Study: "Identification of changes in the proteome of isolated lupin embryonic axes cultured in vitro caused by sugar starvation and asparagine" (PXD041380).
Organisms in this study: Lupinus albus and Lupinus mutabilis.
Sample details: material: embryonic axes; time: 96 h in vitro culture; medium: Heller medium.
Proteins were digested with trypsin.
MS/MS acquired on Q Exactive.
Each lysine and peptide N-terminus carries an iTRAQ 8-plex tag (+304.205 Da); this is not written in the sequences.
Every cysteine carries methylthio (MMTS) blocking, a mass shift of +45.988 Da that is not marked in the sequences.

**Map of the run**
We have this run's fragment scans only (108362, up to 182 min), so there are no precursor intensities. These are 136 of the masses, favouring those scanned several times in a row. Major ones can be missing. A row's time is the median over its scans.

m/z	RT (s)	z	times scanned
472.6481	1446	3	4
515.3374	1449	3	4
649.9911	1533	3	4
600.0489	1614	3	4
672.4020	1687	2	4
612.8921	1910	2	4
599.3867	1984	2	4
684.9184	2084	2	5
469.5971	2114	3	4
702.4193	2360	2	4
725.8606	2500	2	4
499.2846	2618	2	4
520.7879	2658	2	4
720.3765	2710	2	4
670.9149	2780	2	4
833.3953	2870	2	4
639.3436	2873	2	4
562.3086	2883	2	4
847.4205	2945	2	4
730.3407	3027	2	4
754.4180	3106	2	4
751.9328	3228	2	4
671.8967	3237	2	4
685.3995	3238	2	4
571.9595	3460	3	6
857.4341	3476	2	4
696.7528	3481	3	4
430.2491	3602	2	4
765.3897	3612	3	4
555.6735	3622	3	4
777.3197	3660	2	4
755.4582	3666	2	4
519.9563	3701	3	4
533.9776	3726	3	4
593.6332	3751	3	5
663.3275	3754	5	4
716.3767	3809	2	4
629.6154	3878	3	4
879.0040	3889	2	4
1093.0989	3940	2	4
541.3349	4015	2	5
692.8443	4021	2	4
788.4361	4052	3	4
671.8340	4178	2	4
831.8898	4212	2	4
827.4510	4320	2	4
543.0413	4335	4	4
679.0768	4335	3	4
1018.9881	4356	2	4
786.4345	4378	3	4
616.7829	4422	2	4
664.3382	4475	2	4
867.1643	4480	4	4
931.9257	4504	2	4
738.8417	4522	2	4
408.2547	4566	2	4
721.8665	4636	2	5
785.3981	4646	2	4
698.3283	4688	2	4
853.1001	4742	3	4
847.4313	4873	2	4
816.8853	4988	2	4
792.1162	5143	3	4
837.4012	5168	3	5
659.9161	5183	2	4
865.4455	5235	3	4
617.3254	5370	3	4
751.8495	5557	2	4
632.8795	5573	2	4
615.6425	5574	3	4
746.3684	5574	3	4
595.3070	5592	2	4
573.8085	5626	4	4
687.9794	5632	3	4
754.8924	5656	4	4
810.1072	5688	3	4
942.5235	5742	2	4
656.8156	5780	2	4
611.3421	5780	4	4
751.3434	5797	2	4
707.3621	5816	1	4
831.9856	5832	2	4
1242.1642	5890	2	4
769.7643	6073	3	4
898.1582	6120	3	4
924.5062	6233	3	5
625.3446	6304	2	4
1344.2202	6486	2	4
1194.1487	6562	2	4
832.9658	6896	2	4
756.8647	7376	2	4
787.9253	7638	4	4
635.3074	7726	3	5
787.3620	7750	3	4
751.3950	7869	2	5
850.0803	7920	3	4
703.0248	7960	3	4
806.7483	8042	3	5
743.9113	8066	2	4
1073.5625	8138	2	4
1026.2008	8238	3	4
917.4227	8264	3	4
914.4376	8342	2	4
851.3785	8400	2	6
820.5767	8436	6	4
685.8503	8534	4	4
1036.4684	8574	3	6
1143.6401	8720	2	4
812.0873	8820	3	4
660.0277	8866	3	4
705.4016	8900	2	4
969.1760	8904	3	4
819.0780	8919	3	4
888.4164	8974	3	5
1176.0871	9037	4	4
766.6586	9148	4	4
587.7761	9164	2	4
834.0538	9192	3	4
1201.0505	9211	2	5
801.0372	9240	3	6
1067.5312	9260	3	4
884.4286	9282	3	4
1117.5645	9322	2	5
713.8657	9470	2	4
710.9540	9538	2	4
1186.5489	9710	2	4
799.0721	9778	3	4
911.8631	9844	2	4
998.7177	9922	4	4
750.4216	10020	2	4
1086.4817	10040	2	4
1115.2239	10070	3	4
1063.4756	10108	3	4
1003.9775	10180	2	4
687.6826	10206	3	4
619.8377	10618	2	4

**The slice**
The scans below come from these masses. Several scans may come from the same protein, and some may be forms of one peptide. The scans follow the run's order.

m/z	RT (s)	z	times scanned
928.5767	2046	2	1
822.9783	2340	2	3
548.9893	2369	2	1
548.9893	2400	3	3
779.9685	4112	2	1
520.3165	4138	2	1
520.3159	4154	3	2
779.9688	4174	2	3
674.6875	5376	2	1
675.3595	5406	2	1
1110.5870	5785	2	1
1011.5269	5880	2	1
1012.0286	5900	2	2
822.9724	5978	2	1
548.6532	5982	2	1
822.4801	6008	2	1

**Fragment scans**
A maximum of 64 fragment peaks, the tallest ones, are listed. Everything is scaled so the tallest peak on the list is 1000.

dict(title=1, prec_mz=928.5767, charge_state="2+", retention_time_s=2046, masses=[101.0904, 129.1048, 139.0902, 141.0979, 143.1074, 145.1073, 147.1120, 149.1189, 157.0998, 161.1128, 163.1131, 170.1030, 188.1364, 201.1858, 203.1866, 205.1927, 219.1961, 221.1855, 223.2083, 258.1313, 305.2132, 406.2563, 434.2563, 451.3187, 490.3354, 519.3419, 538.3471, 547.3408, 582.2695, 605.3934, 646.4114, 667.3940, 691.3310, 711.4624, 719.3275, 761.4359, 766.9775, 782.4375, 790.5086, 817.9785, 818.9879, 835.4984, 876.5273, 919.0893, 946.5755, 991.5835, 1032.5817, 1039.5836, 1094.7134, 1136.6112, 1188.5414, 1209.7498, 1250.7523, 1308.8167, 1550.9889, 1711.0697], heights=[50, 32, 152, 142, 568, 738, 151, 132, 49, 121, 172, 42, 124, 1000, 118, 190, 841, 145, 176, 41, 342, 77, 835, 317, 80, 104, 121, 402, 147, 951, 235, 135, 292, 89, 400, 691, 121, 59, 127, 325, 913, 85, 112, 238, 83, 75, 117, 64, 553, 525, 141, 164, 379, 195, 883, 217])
Ion assignments: 451.32 = y1 +K, 605.39 = y3 +PG, 519.34 = y4(2+) +K, 1094.71 = y5 +G, 1209.75 = y6 +D, 1308.82 = y7 +V, 711.46 = y8(2+) +I, 434.26 = b1 +E, 547.34 = b2 +I, 646.41 = b3 +V, 761.44 = b4 +D, 1250.75 = b6 +GK, 406.26 = a1, 305.21 = intact tag
Likeliest peptide: EIVDGKPGK picked at isotope +1 99%
Source protein: Long-chain-fatty-acid--CoA ligase (LLUT_LOCUS33076, A0AAV1YD82, Lupinus luteus)

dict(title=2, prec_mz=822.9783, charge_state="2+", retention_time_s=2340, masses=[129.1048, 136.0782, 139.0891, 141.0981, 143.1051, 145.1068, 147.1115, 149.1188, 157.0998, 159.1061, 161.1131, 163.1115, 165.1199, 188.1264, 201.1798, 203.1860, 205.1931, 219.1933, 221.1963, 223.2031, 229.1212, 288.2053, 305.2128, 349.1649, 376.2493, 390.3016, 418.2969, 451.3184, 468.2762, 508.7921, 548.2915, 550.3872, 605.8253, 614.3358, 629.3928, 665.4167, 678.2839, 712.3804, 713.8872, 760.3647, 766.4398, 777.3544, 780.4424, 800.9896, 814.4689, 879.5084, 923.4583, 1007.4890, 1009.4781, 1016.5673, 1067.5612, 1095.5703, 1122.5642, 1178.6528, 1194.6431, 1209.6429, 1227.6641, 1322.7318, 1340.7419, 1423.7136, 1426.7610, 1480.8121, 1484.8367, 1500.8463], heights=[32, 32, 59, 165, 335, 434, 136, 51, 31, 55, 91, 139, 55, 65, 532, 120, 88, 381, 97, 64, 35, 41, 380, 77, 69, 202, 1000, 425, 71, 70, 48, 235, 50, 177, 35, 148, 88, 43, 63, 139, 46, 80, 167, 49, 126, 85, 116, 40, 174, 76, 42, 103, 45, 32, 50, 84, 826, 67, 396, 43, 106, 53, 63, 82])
Ion assignments: 451.32 = y1 +K, 550.39 = y2 +V, 665.42 = y3 +D, 780.44 = y4 +D, 879.51 = y5 +V, 1016.57 = y6 +H, 508.79 = y6(2+), 1227.66 = y8 +PN, 614.34 = y8(2+), 418.30 = b1 +L, 629.39 = b3 +PN, 1095.57 = b7, 548.29 = b7(2+), 1194.64 = b8 +V, 1209.64 = y8-H2O, 605.83 = y8-NH3(2+), 390.30 = a1, 814.47 = parent-NH3(2+), 349.16 = PNH internal, 678.28 = PNHVDD internal, 305.21 = intact tag
Likeliest peptide: LPNHVDDVK 99%
Source protein: Protein-lysine N-methyltransferase Lalb_Chr04g0257721 (Lalb_Chr04g0257721, A0A6A5MDY2, Lupinus albus)

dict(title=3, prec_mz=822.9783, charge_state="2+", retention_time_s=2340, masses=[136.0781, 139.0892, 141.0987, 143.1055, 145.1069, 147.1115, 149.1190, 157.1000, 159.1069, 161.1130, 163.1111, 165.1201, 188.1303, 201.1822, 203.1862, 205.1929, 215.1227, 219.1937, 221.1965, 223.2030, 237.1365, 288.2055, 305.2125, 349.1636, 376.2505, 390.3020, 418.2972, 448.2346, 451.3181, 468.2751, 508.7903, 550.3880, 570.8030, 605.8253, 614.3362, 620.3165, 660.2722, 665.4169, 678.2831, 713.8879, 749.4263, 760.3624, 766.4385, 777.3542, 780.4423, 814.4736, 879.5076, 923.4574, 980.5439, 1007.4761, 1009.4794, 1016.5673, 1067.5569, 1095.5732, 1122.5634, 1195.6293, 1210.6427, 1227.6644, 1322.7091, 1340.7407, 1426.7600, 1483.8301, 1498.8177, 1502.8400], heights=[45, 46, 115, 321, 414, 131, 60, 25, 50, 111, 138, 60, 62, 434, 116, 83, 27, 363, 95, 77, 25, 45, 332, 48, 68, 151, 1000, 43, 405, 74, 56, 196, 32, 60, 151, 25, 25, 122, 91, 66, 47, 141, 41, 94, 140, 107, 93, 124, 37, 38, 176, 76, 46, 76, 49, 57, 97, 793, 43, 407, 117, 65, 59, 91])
Same precursor as scan 2 and at about the same time. Recurring here: scan 2's y2, y3, y4, y5, y6, y6(2+), y8 and y8(2+).
Ion assignments: 451.32 = y1 +K, 550.39 = y2 +V, 665.42 = y3 +D, 780.44 = y4 +D, 879.51 = y5 +V, 1016.57 = y6 +H, 508.79 = y6(2+), 1227.66 = y8 +PN, 614.34 = y8(2+), 418.30 = b1 +L, 980.54 = b6, 1095.57 = b7 +D, 1210.64 = y8-NH3, 605.83 = y8-NH3(2+), 749.43 = b4-NH3, 390.30 = a1, 814.47 = parent-NH3(2+), 237.14 = HV internal, 349.16 = PNH internal, 678.28 = PNHVDD internal, 305.21 = intact tag
Likeliest peptide: LPNHVDDVK 99%
Source protein: Protein-lysine N-methyltransferase Lalb_Chr04g0257721 (Lalb_Chr04g0257721, A0A6A5MDY2, Lupinus albus)

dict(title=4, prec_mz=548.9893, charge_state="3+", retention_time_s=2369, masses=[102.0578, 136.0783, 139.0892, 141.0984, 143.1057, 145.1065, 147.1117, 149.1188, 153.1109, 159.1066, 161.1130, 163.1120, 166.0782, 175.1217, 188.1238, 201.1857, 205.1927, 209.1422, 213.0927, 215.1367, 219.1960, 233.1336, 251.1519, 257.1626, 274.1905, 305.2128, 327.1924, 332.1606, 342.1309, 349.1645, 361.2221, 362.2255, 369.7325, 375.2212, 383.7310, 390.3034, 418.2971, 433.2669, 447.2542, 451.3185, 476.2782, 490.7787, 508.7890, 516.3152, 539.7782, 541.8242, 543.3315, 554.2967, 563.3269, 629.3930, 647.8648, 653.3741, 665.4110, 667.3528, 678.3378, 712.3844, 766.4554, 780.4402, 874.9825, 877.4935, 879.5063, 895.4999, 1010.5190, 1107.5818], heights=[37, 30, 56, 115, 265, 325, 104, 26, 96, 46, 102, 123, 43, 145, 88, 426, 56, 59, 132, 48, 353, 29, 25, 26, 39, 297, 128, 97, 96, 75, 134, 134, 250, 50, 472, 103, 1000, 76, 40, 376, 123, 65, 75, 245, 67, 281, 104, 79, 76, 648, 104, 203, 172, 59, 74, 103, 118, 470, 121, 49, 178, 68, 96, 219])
Same neutral mass as scan 2, at another charge and at about the same time. The peaks in common include scan 2's b1, b3, y1, y3, y4, y5 and y6(2+).
Ion assignments: 451.32 = y1 +K, 665.41 = y3 +DV, 780.44 = y4 +D, 879.51 = y5 +V, 508.79 = y6(2+) +H, 418.30 = b1 +L, 629.39 = b3 +PN, 766.46 = b4 +H, 383.73 = b4(2+), 433.27 = b5(2+) +V, 490.78 = b6(2+) +D, 375.22 = b4-NH3(2+), 539.78 = b7-NH3(2+), 390.30 = a1, 349.16 = PNH internal, 305.21 = intact tag
Likeliest peptide: LPNHVDDVK 99%
Source protein: Protein-lysine N-methyltransferase Lalb_Chr04g0257721 (Lalb_Chr04g0257721, A0A6A5MDY2, Lupinus albus)

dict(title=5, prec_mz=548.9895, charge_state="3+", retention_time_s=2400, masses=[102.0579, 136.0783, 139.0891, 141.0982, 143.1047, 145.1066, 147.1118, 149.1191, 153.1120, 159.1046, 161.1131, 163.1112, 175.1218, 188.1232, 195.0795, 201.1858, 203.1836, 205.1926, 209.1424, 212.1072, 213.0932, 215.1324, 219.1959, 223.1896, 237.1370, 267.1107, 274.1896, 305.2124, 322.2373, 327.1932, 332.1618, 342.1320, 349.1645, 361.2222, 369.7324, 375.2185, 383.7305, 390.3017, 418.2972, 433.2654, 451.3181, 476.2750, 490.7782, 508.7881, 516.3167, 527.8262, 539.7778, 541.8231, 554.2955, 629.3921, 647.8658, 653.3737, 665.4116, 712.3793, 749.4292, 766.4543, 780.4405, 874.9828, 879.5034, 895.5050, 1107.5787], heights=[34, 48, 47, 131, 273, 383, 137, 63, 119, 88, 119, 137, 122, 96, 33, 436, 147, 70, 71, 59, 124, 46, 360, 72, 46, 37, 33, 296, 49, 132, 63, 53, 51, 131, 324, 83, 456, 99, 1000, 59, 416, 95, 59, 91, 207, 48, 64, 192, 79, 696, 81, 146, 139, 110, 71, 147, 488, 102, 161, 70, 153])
The same precursor as scan 4. Recurring here: scan 4's b4(2+), b5(2+), b6(2+), y1, y3, y4, y5 and y6(2+).
Ion assignments: 451.32 = y1 +K, 665.41 = y3 +DV, 780.44 = y4 +D, 879.50 = y5 +V, 508.79 = y6(2+) +H, 418.30 = b1 +L, 629.39 = b3 +PN, 766.45 = b4 +H, 383.73 = b4(2+), 433.27 = b5(2+) +V, 490.78 = b6(2+) +D, 749.43 = b4-NH3, 375.22 = b4-NH3(2+), 539.78 = b7-NH3(2+), 390.30 = a1, 237.14 = HV internal, 349.16 = PNH internal, 305.21 = intact tag
Likeliest peptide: LPNHVDDVK 99%
Source protein: Protein-lysine N-methyltransferase Lalb_Chr04g0257721 (Lalb_Chr04g0257721, A0A6A5MDY2, Lupinus albus)

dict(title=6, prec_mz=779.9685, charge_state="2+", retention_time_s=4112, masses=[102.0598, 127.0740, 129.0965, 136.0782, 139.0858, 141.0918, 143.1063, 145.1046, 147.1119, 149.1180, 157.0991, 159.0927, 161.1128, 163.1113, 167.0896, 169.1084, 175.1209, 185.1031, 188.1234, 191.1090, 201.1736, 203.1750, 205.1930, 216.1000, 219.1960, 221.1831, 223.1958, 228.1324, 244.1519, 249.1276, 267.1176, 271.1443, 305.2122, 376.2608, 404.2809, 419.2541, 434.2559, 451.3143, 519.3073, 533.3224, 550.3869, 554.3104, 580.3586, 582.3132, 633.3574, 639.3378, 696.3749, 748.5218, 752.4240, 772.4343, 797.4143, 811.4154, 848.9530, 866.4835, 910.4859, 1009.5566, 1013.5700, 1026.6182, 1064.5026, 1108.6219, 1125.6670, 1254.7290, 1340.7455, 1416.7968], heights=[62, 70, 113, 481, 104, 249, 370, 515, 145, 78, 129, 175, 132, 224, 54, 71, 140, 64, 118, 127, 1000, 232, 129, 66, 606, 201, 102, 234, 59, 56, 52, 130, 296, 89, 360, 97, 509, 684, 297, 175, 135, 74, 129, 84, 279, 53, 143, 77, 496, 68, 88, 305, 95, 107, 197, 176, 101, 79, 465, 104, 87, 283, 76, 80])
Ion assignments: 451.31 = y1 +K, 550.39 = y2 +V, 748.52 = y4 +VV, 1026.62 = y6 +YD, 1125.67 = y7 +V, 434.26 = b1 +E, 533.32 = b2 +V, 696.37 = b3 +Y, 811.42 = b4 +D, 910.49 = b5 +V, 1009.56 = b6 +V, 1108.62 = b7 +V, 136.08 = Y immonium, 305.21 = intact tag
Likeliest peptide: EVYDVVVK 99%
Source protein: Long-chain-fatty-acid--CoA ligase (LLUT_LOCUS33076, A0AAV1YD82, Lupinus luteus)

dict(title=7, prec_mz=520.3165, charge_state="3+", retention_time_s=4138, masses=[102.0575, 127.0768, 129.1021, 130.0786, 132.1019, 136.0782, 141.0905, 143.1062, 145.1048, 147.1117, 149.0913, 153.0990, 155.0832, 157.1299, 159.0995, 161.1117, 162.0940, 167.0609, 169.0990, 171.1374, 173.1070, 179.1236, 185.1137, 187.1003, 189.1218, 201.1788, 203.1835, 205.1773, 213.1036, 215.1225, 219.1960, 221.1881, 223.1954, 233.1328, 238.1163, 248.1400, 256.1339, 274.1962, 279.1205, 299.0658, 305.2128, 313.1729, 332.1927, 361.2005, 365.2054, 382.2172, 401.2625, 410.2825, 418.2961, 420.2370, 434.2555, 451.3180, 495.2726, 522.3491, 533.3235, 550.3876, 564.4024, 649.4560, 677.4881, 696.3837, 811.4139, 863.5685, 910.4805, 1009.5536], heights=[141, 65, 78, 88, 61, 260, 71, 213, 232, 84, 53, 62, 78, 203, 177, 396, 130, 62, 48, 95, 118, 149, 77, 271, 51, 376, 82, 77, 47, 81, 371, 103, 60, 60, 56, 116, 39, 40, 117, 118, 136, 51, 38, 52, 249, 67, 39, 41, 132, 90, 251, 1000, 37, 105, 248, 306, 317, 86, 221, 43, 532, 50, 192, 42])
The same neutral mass as scan 6, at another charge and at about the same time. The peaks in common include scan 6's b1, b2, b3, b4, b5, b6, y1 and y2.
Ion assignments: 451.32 = y1 +K, 550.39 = y2 +V, 649.46 = y3 +V, 434.26 = b1 +E, 533.32 = b2 +V, 696.38 = b3 +Y, 811.41 = b4 +D, 910.48 = b5 +V, 1009.55 = b6 +V, 136.08 = Y immonium, 305.21 = intact tag
Likeliest peptide: EVYDVVVK 99%
Source protein: Long-chain-fatty-acid--CoA ligase (LLUT_LOCUS33076, A0AAV1YD82, Lupinus luteus)

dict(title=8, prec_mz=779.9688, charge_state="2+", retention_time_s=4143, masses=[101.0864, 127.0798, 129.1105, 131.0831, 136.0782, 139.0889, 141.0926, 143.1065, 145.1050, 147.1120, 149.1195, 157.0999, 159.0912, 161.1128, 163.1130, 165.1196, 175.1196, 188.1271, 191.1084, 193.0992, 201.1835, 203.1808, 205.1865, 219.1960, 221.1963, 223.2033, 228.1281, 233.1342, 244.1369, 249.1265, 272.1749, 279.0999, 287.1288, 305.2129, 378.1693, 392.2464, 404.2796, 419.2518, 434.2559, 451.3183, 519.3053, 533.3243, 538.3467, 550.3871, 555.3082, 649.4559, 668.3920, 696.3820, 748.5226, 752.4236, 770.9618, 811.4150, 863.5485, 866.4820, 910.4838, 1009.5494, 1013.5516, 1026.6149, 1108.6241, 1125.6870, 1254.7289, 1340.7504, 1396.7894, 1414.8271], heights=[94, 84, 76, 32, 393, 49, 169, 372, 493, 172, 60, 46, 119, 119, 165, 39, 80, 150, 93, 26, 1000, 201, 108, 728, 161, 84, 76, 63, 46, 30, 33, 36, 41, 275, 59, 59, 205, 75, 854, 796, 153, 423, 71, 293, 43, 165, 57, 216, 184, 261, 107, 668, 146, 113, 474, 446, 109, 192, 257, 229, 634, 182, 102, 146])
The same precursor as scan 6. The peaks in common include that scan's b5, b6, b7, y1, y2, y4, y6 and y7.
Ion assignments: 451.32 = y1 +K, 550.39 = y2 +V, 649.46 = y3 +V, 748.52 = y4 +V, 863.55 = y5 +D, 1026.61 = y6 +Y, 1125.69 = y7 +V, 434.26 = b1 +E, 533.32 = b2 +V, 696.38 = b3 +Y, 811.42 = b4 +D, 910.48 = b5 +V, 1009.55 = b6 +V, 1108.62 = b7 +V, 668.39 = a3, 770.96 = parent-H2O(2+), 279.10 = YD internal, 378.17 = VYD internal, 136.08 = Y immonium, 305.21 = intact tag
Likeliest peptide: EVYDVVVK 99%
Source protein: Long-chain-fatty-acid--CoA ligase (LLUT_LOCUS33076, A0AAV1YD82, Lupinus luteus)

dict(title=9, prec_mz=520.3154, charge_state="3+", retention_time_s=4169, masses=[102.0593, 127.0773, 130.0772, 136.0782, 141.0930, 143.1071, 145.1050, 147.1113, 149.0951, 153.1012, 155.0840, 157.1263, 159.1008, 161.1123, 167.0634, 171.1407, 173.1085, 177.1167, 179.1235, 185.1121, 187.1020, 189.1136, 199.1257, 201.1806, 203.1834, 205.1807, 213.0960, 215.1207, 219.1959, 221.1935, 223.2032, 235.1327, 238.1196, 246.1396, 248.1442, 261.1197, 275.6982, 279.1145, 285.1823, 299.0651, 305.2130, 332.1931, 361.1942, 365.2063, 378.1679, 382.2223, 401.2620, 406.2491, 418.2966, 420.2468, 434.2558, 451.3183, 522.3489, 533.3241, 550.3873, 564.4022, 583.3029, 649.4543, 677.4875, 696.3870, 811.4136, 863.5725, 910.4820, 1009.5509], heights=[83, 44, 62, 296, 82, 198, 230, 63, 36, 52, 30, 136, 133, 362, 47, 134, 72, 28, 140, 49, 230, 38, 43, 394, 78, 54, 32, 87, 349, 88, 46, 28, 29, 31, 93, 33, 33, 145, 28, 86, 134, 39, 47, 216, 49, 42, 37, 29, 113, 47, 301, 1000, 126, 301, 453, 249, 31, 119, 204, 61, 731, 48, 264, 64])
Same neutral mass as scan 8, in a different charge state and at about the same time. The peaks in common include that scan's b2, b3, b4, b5, b6, y1, y2 and y3.
Ion assignments: 451.32 = y1 +K, 550.39 = y2 +V, 275.70 = y2(2+), 649.45 = y3 +V, 434.26 = b1 +E, 533.32 = b2 +V, 696.39 = b3 +Y, 811.41 = b4 +D, 910.48 = b5 +V, 1009.55 = b6 +V, 378.17 = VYD internal, 136.08 = Y immonium, 305.21 = intact tag
Likeliest peptide: EVYDVVVK 99%
Source protein: Long-chain-fatty-acid--CoA ligase (LLUT_LOCUS33076, A0AAV1YD82, Lupinus luteus)

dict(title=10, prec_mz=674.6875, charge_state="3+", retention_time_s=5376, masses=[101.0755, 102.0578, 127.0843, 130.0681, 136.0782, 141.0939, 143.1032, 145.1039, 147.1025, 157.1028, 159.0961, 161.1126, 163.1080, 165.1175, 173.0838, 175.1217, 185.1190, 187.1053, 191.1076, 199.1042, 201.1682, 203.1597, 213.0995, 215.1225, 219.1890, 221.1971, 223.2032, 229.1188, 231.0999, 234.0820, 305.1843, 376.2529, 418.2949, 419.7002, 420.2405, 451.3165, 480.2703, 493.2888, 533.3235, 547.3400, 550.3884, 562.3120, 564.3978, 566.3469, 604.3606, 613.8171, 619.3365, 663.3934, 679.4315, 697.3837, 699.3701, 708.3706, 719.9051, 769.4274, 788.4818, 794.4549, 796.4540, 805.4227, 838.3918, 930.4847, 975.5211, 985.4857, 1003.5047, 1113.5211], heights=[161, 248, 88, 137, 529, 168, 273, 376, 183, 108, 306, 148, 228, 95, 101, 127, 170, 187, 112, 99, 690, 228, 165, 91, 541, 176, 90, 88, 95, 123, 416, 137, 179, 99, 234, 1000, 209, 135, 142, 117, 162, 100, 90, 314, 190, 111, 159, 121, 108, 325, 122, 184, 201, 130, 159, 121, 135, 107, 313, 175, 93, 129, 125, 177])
Ion assignments: 451.32 = y1 +K, 566.35 = y2 +D, 697.38 = y3 +M, 796.45 = y4 +V, 838.39 = b4, 1113.52 = b6 +FQ
Likeliest peptide: M[+15.9949]EQEFQLVMDK 99%
Source protein: Protein-lysine N-methyltransferase Lalb_Chr04g0257721 (Lalb_Chr04g0257721, A0A6A5MDY2, Lupinus albus)

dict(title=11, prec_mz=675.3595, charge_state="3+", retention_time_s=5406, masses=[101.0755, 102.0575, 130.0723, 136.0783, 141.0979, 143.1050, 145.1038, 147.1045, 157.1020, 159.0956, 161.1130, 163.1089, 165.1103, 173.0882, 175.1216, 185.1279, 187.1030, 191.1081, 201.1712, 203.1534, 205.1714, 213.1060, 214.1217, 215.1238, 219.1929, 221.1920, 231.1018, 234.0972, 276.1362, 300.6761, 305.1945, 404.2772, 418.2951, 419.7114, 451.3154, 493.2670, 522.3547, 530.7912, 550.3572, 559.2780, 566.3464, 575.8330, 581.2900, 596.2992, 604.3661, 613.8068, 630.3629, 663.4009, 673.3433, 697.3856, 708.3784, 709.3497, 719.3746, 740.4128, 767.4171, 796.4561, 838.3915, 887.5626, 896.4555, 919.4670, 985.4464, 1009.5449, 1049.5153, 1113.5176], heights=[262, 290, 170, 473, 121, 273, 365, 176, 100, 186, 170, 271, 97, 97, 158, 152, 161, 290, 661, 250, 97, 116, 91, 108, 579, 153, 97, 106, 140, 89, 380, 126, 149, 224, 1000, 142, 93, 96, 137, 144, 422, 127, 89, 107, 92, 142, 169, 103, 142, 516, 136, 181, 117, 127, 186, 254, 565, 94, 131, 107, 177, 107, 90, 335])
Ion assignments: 451.32 = y1 +K, 566.35 = y2 +D, 697.39 = y3 +M, 796.46 = y4 +V, 581.29 = b2 +M[+15.9949]E, 709.35 = b3 +Q, 838.39 = b4 +E, 1113.52 = b6 +FQ, 1049.52 = b6-CH4SO
Likeliest peptide: M[+15.9949]EQEFQLVMDK picked at isotope +2 99%
Source protein: Protein-lysine N-methyltransferase Lalb_Chr04g0257721 (Lalb_Chr04g0257721, A0A6A5MDY2, Lupinus albus)

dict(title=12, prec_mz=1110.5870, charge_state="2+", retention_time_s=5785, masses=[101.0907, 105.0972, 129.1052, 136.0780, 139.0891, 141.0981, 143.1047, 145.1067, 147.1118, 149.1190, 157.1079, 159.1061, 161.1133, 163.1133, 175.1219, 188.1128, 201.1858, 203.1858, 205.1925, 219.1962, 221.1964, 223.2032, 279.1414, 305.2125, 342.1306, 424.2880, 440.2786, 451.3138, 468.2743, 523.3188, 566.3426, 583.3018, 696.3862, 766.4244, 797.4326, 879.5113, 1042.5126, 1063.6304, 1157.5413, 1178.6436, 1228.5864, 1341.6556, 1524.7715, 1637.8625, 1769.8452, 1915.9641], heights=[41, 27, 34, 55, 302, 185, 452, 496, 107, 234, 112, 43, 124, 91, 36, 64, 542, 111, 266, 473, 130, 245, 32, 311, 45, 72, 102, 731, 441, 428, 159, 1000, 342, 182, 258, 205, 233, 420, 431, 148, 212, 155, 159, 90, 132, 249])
Ion assignments: nothing assigned
Likeliest peptide: not identified

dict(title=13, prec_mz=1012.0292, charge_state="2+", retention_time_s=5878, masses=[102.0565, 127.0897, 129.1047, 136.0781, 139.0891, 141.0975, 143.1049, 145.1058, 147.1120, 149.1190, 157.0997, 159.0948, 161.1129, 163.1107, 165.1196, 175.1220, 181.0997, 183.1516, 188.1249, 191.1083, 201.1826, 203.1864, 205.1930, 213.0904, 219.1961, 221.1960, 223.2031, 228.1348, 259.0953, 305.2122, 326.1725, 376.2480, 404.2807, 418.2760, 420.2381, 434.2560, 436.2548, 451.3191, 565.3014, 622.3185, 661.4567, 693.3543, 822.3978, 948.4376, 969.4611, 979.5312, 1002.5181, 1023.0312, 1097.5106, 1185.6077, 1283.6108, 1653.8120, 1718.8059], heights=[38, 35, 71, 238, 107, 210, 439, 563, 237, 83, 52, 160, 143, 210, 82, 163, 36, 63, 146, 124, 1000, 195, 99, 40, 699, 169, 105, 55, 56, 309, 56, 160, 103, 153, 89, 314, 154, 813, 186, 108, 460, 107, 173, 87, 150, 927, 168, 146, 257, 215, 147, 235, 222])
Ion assignments: 451.32 = y1 +K, 436.25 = b1 +M, 565.30 = b2 +E, 693.35 = b3 +Q, 822.40 = b4 +E, 969.46 = b5 +F, 1097.51 = b6 +Q, 979.53 = parent-CH4SO(2+), 1002.52 = parent-H2O(2+), 102.06 = E immonium, 305.21 = intact tag
Likeliest peptide: MEQEFQLVM[+15.9949]DK picked at isotope +1 99%
Source protein: Protein-lysine N-methyltransferase Lalb_Chr04g0257721 (Lalb_Chr04g0257721, A0A6A5MDY2, Lupinus albus)

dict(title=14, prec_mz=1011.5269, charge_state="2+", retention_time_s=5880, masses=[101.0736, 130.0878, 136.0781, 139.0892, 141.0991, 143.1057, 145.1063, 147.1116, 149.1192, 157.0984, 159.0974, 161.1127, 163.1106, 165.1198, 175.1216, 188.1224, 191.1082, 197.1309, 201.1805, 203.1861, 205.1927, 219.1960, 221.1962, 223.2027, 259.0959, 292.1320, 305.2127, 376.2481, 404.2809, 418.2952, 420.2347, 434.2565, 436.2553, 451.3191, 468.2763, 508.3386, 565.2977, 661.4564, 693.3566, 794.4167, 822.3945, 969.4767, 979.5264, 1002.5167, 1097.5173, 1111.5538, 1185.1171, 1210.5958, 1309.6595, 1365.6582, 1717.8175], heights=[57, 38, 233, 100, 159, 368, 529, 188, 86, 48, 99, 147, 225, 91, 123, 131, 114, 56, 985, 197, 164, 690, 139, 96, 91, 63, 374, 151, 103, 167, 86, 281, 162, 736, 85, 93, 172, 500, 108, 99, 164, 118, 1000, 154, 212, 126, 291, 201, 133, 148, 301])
Ion assignments: 451.32 = y1 +K, 436.26 = b1 +M, 565.30 = b2 +E, 693.36 = b3 +Q, 822.39 = b4 +E, 969.48 = b5 +F, 1097.52 = b6 +Q, 1210.60 = b7 +L, 1309.66 = b8 +V, 979.53 = parent-CH4SO(2+), 1002.52 = parent-H2O(2+), 305.21 = intact tag
Likeliest peptide: MEQEFQLVM[+15.9949]DK 99%
Source protein: Protein-lysine N-methyltransferase Lalb_Chr04g0257721 (Lalb_Chr04g0257721, A0A6A5MDY2, Lupinus albus)

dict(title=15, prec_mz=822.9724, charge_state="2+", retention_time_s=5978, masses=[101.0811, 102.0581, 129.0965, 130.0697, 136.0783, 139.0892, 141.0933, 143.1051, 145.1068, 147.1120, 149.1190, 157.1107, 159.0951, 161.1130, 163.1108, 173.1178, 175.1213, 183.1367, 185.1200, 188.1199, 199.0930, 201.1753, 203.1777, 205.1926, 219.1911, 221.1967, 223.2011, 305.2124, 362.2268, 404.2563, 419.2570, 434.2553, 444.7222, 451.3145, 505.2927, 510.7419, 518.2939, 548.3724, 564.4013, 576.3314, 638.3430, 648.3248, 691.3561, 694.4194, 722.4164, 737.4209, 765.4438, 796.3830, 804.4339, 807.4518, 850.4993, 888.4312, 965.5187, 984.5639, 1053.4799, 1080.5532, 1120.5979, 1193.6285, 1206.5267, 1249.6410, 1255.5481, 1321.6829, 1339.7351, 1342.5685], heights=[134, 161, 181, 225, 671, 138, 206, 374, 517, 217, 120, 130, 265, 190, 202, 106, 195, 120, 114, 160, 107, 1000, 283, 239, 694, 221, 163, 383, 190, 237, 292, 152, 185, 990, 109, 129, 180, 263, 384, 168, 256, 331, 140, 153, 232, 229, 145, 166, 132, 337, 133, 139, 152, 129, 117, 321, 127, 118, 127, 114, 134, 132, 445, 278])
Ion assignments: 451.31 = y1 +K, 564.40 = y2 +I, 638.34 = b3 +GFE, 737.42 = b4 +V, 850.50 = b5 +I, 965.52 = b6 +D, 1080.55 = b7 +D, 1193.63 = b8 +I, 305.21 = intact tag
Likeliest peptide: GFEVIDDIK picked at isotope +1 99%
Source protein: Peroxidase (LLUT_LOCUS1541, A0AAV1VUE4, Lupinus luteus)

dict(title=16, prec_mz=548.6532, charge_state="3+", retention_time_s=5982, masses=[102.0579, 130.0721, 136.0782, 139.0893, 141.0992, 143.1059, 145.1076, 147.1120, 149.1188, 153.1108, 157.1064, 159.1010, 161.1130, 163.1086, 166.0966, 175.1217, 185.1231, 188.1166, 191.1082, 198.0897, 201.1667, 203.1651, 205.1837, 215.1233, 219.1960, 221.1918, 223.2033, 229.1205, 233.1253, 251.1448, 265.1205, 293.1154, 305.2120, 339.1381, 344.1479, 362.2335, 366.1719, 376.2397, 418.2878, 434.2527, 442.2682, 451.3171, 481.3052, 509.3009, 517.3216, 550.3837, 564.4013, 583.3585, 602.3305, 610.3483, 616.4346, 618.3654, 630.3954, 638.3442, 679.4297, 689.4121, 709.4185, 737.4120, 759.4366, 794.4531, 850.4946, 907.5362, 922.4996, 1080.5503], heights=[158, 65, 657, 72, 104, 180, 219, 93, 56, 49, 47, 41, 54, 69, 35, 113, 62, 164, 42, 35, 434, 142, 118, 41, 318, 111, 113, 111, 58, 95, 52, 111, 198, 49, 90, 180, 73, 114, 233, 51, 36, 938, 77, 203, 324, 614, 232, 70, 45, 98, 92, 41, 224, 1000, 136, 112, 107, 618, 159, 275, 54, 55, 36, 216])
Ion assignments: 451.32 = y1 +K, 564.40 = y2 +I, 679.43 = y3 +D, 794.45 = y4 +D, 907.54 = y5 +I, 362.23 = b1 +G, 509.30 = b2 +F, 638.34 = b3 +E, 737.41 = b4 +V, 850.49 = b5 +I, 1080.55 = b7 +DD, 481.31 = a2, 610.35 = a3, 709.42 = a4, 305.21 = intact tag
Likeliest peptide: GFEVIDDIK 99%
Source protein: Peroxidase (LLUT_LOCUS1541, A0AAV1VUE4, Lupinus luteus)

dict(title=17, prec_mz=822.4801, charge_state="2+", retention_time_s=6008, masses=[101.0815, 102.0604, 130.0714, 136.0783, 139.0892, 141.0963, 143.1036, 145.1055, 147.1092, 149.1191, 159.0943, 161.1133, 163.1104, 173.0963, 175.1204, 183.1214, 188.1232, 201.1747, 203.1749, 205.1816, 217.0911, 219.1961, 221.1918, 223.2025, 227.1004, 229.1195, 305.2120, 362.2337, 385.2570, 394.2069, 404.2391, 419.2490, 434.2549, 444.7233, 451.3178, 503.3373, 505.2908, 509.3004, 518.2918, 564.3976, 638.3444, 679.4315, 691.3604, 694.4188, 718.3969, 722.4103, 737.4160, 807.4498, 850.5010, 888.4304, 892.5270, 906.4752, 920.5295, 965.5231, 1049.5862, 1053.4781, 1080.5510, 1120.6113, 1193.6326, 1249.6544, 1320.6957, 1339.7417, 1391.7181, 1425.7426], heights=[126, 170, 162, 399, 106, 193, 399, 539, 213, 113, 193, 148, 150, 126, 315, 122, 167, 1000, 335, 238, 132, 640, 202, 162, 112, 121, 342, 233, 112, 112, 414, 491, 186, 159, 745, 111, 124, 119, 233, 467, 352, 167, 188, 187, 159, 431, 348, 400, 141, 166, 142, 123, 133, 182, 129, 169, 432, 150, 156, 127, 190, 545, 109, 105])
Same neutral mass as scan 16, in a different charge state and at about the same time. Recurring here: scan 16's b2, b3, b4, b5, b7, y1, y2 and y3.
Ion assignments: 451.32 = y1 +K, 564.40 = y2 +I, 679.43 = y3 +D, 362.23 = b1 +G, 509.30 = b2 +F, 638.34 = b3 +E, 737.42 = b4 +V, 850.50 = b5 +I, 965.52 = b6 +D, 1080.55 = b7 +D, 1193.63 = b8 +I, 305.21 = intact tag
Likeliest peptide: GFEVIDDIK 99%
Source protein: Peroxidase (LLUT_LOCUS1541, A0AAV1VUE4, Lupinus luteus)

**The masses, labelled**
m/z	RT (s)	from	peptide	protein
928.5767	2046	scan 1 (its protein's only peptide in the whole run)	EIVDGKPGK picked at isotope +1	Long-chain-fatty-acid--CoA ligase (A0AAV1YD82) (rests on one peptide)
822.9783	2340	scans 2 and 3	LPNHVDDVK	Protein-lysine N-methyltransferase Lalb_Chr04g0257721 (A0A6A5MDY2)
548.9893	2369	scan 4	LPNHVDDVK	Protein-lysine N-methyltransferase Lalb_Chr04g0257721 (A0A6A5MDY2)
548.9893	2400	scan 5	LPNHVDDVK	Protein-lysine N-methyltransferase Lalb_Chr04g0257721 (A0A6A5MDY2)
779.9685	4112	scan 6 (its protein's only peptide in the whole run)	EVYDVVVK	Long-chain-fatty-acid--CoA ligase (A0AAV1YD82) (rests on one peptide)
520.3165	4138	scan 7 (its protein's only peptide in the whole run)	EVYDVVVK	Long-chain-fatty-acid--CoA ligase (A0AAV1YD82) (rests on one peptide)
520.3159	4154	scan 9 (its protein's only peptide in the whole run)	EVYDVVVK	Long-chain-fatty-acid--CoA ligase (A0AAV1YD82) (rests on one peptide)
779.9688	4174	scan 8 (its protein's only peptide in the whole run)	EVYDVVVK	Long-chain-fatty-acid--CoA ligase (A0AAV1YD82) (rests on one peptide)
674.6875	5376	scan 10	M[+15.9949]EQEFQLVMDK	Protein-lysine N-methyltransferase Lalb_Chr04g0257721 (A0A6A5MDY2)
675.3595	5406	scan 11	M[+15.9949]EQEFQLVMDK picked at isotope +2	Protein-lysine N-methyltransferase Lalb_Chr04g0257721 (A0A6A5MDY2)
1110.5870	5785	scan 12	unknown	-
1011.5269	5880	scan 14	MEQEFQLVM[+15.9949]DK	Protein-lysine N-methyltransferase Lalb_Chr04g0257721 (A0A6A5MDY2)
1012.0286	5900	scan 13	MEQEFQLVM[+15.9949]DK picked at isotope +1	Protein-lysine N-methyltransferase Lalb_Chr04g0257721 (A0A6A5MDY2)
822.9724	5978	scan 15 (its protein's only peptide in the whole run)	GFEVIDDIK picked at isotope +1	Peroxidase (A0AAV1VUE4) (rests on one peptide)
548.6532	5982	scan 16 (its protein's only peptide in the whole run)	GFEVIDDIK	Peroxidase (A0AAV1VUE4) (rests on one peptide)
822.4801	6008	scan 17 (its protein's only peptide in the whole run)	GFEVIDDIK	Peroxidase (A0AAV1VUE4) (rests on one peptide)

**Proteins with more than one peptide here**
- Scans 1, 6, 7, 8 and 9: 2 peptides of Long-chain-fatty-acid--CoA ligase (LLUT_LOCUS33076, A0AAV1YD82, Lupinus luteus). These scans cover residues 67-75 and 83-90 of its 662 residues.
- Scans 2, 3, 4, 5, 10, 11, 13 and 14: 2 peptides of Protein-lysine N-methyltransferase Lalb_Chr04g0257721 (Lalb_Chr04g0257721, A0A6A5MDY2, Lupinus albus). These scans cover residues 142-150 and 225-235 of its 342 residues.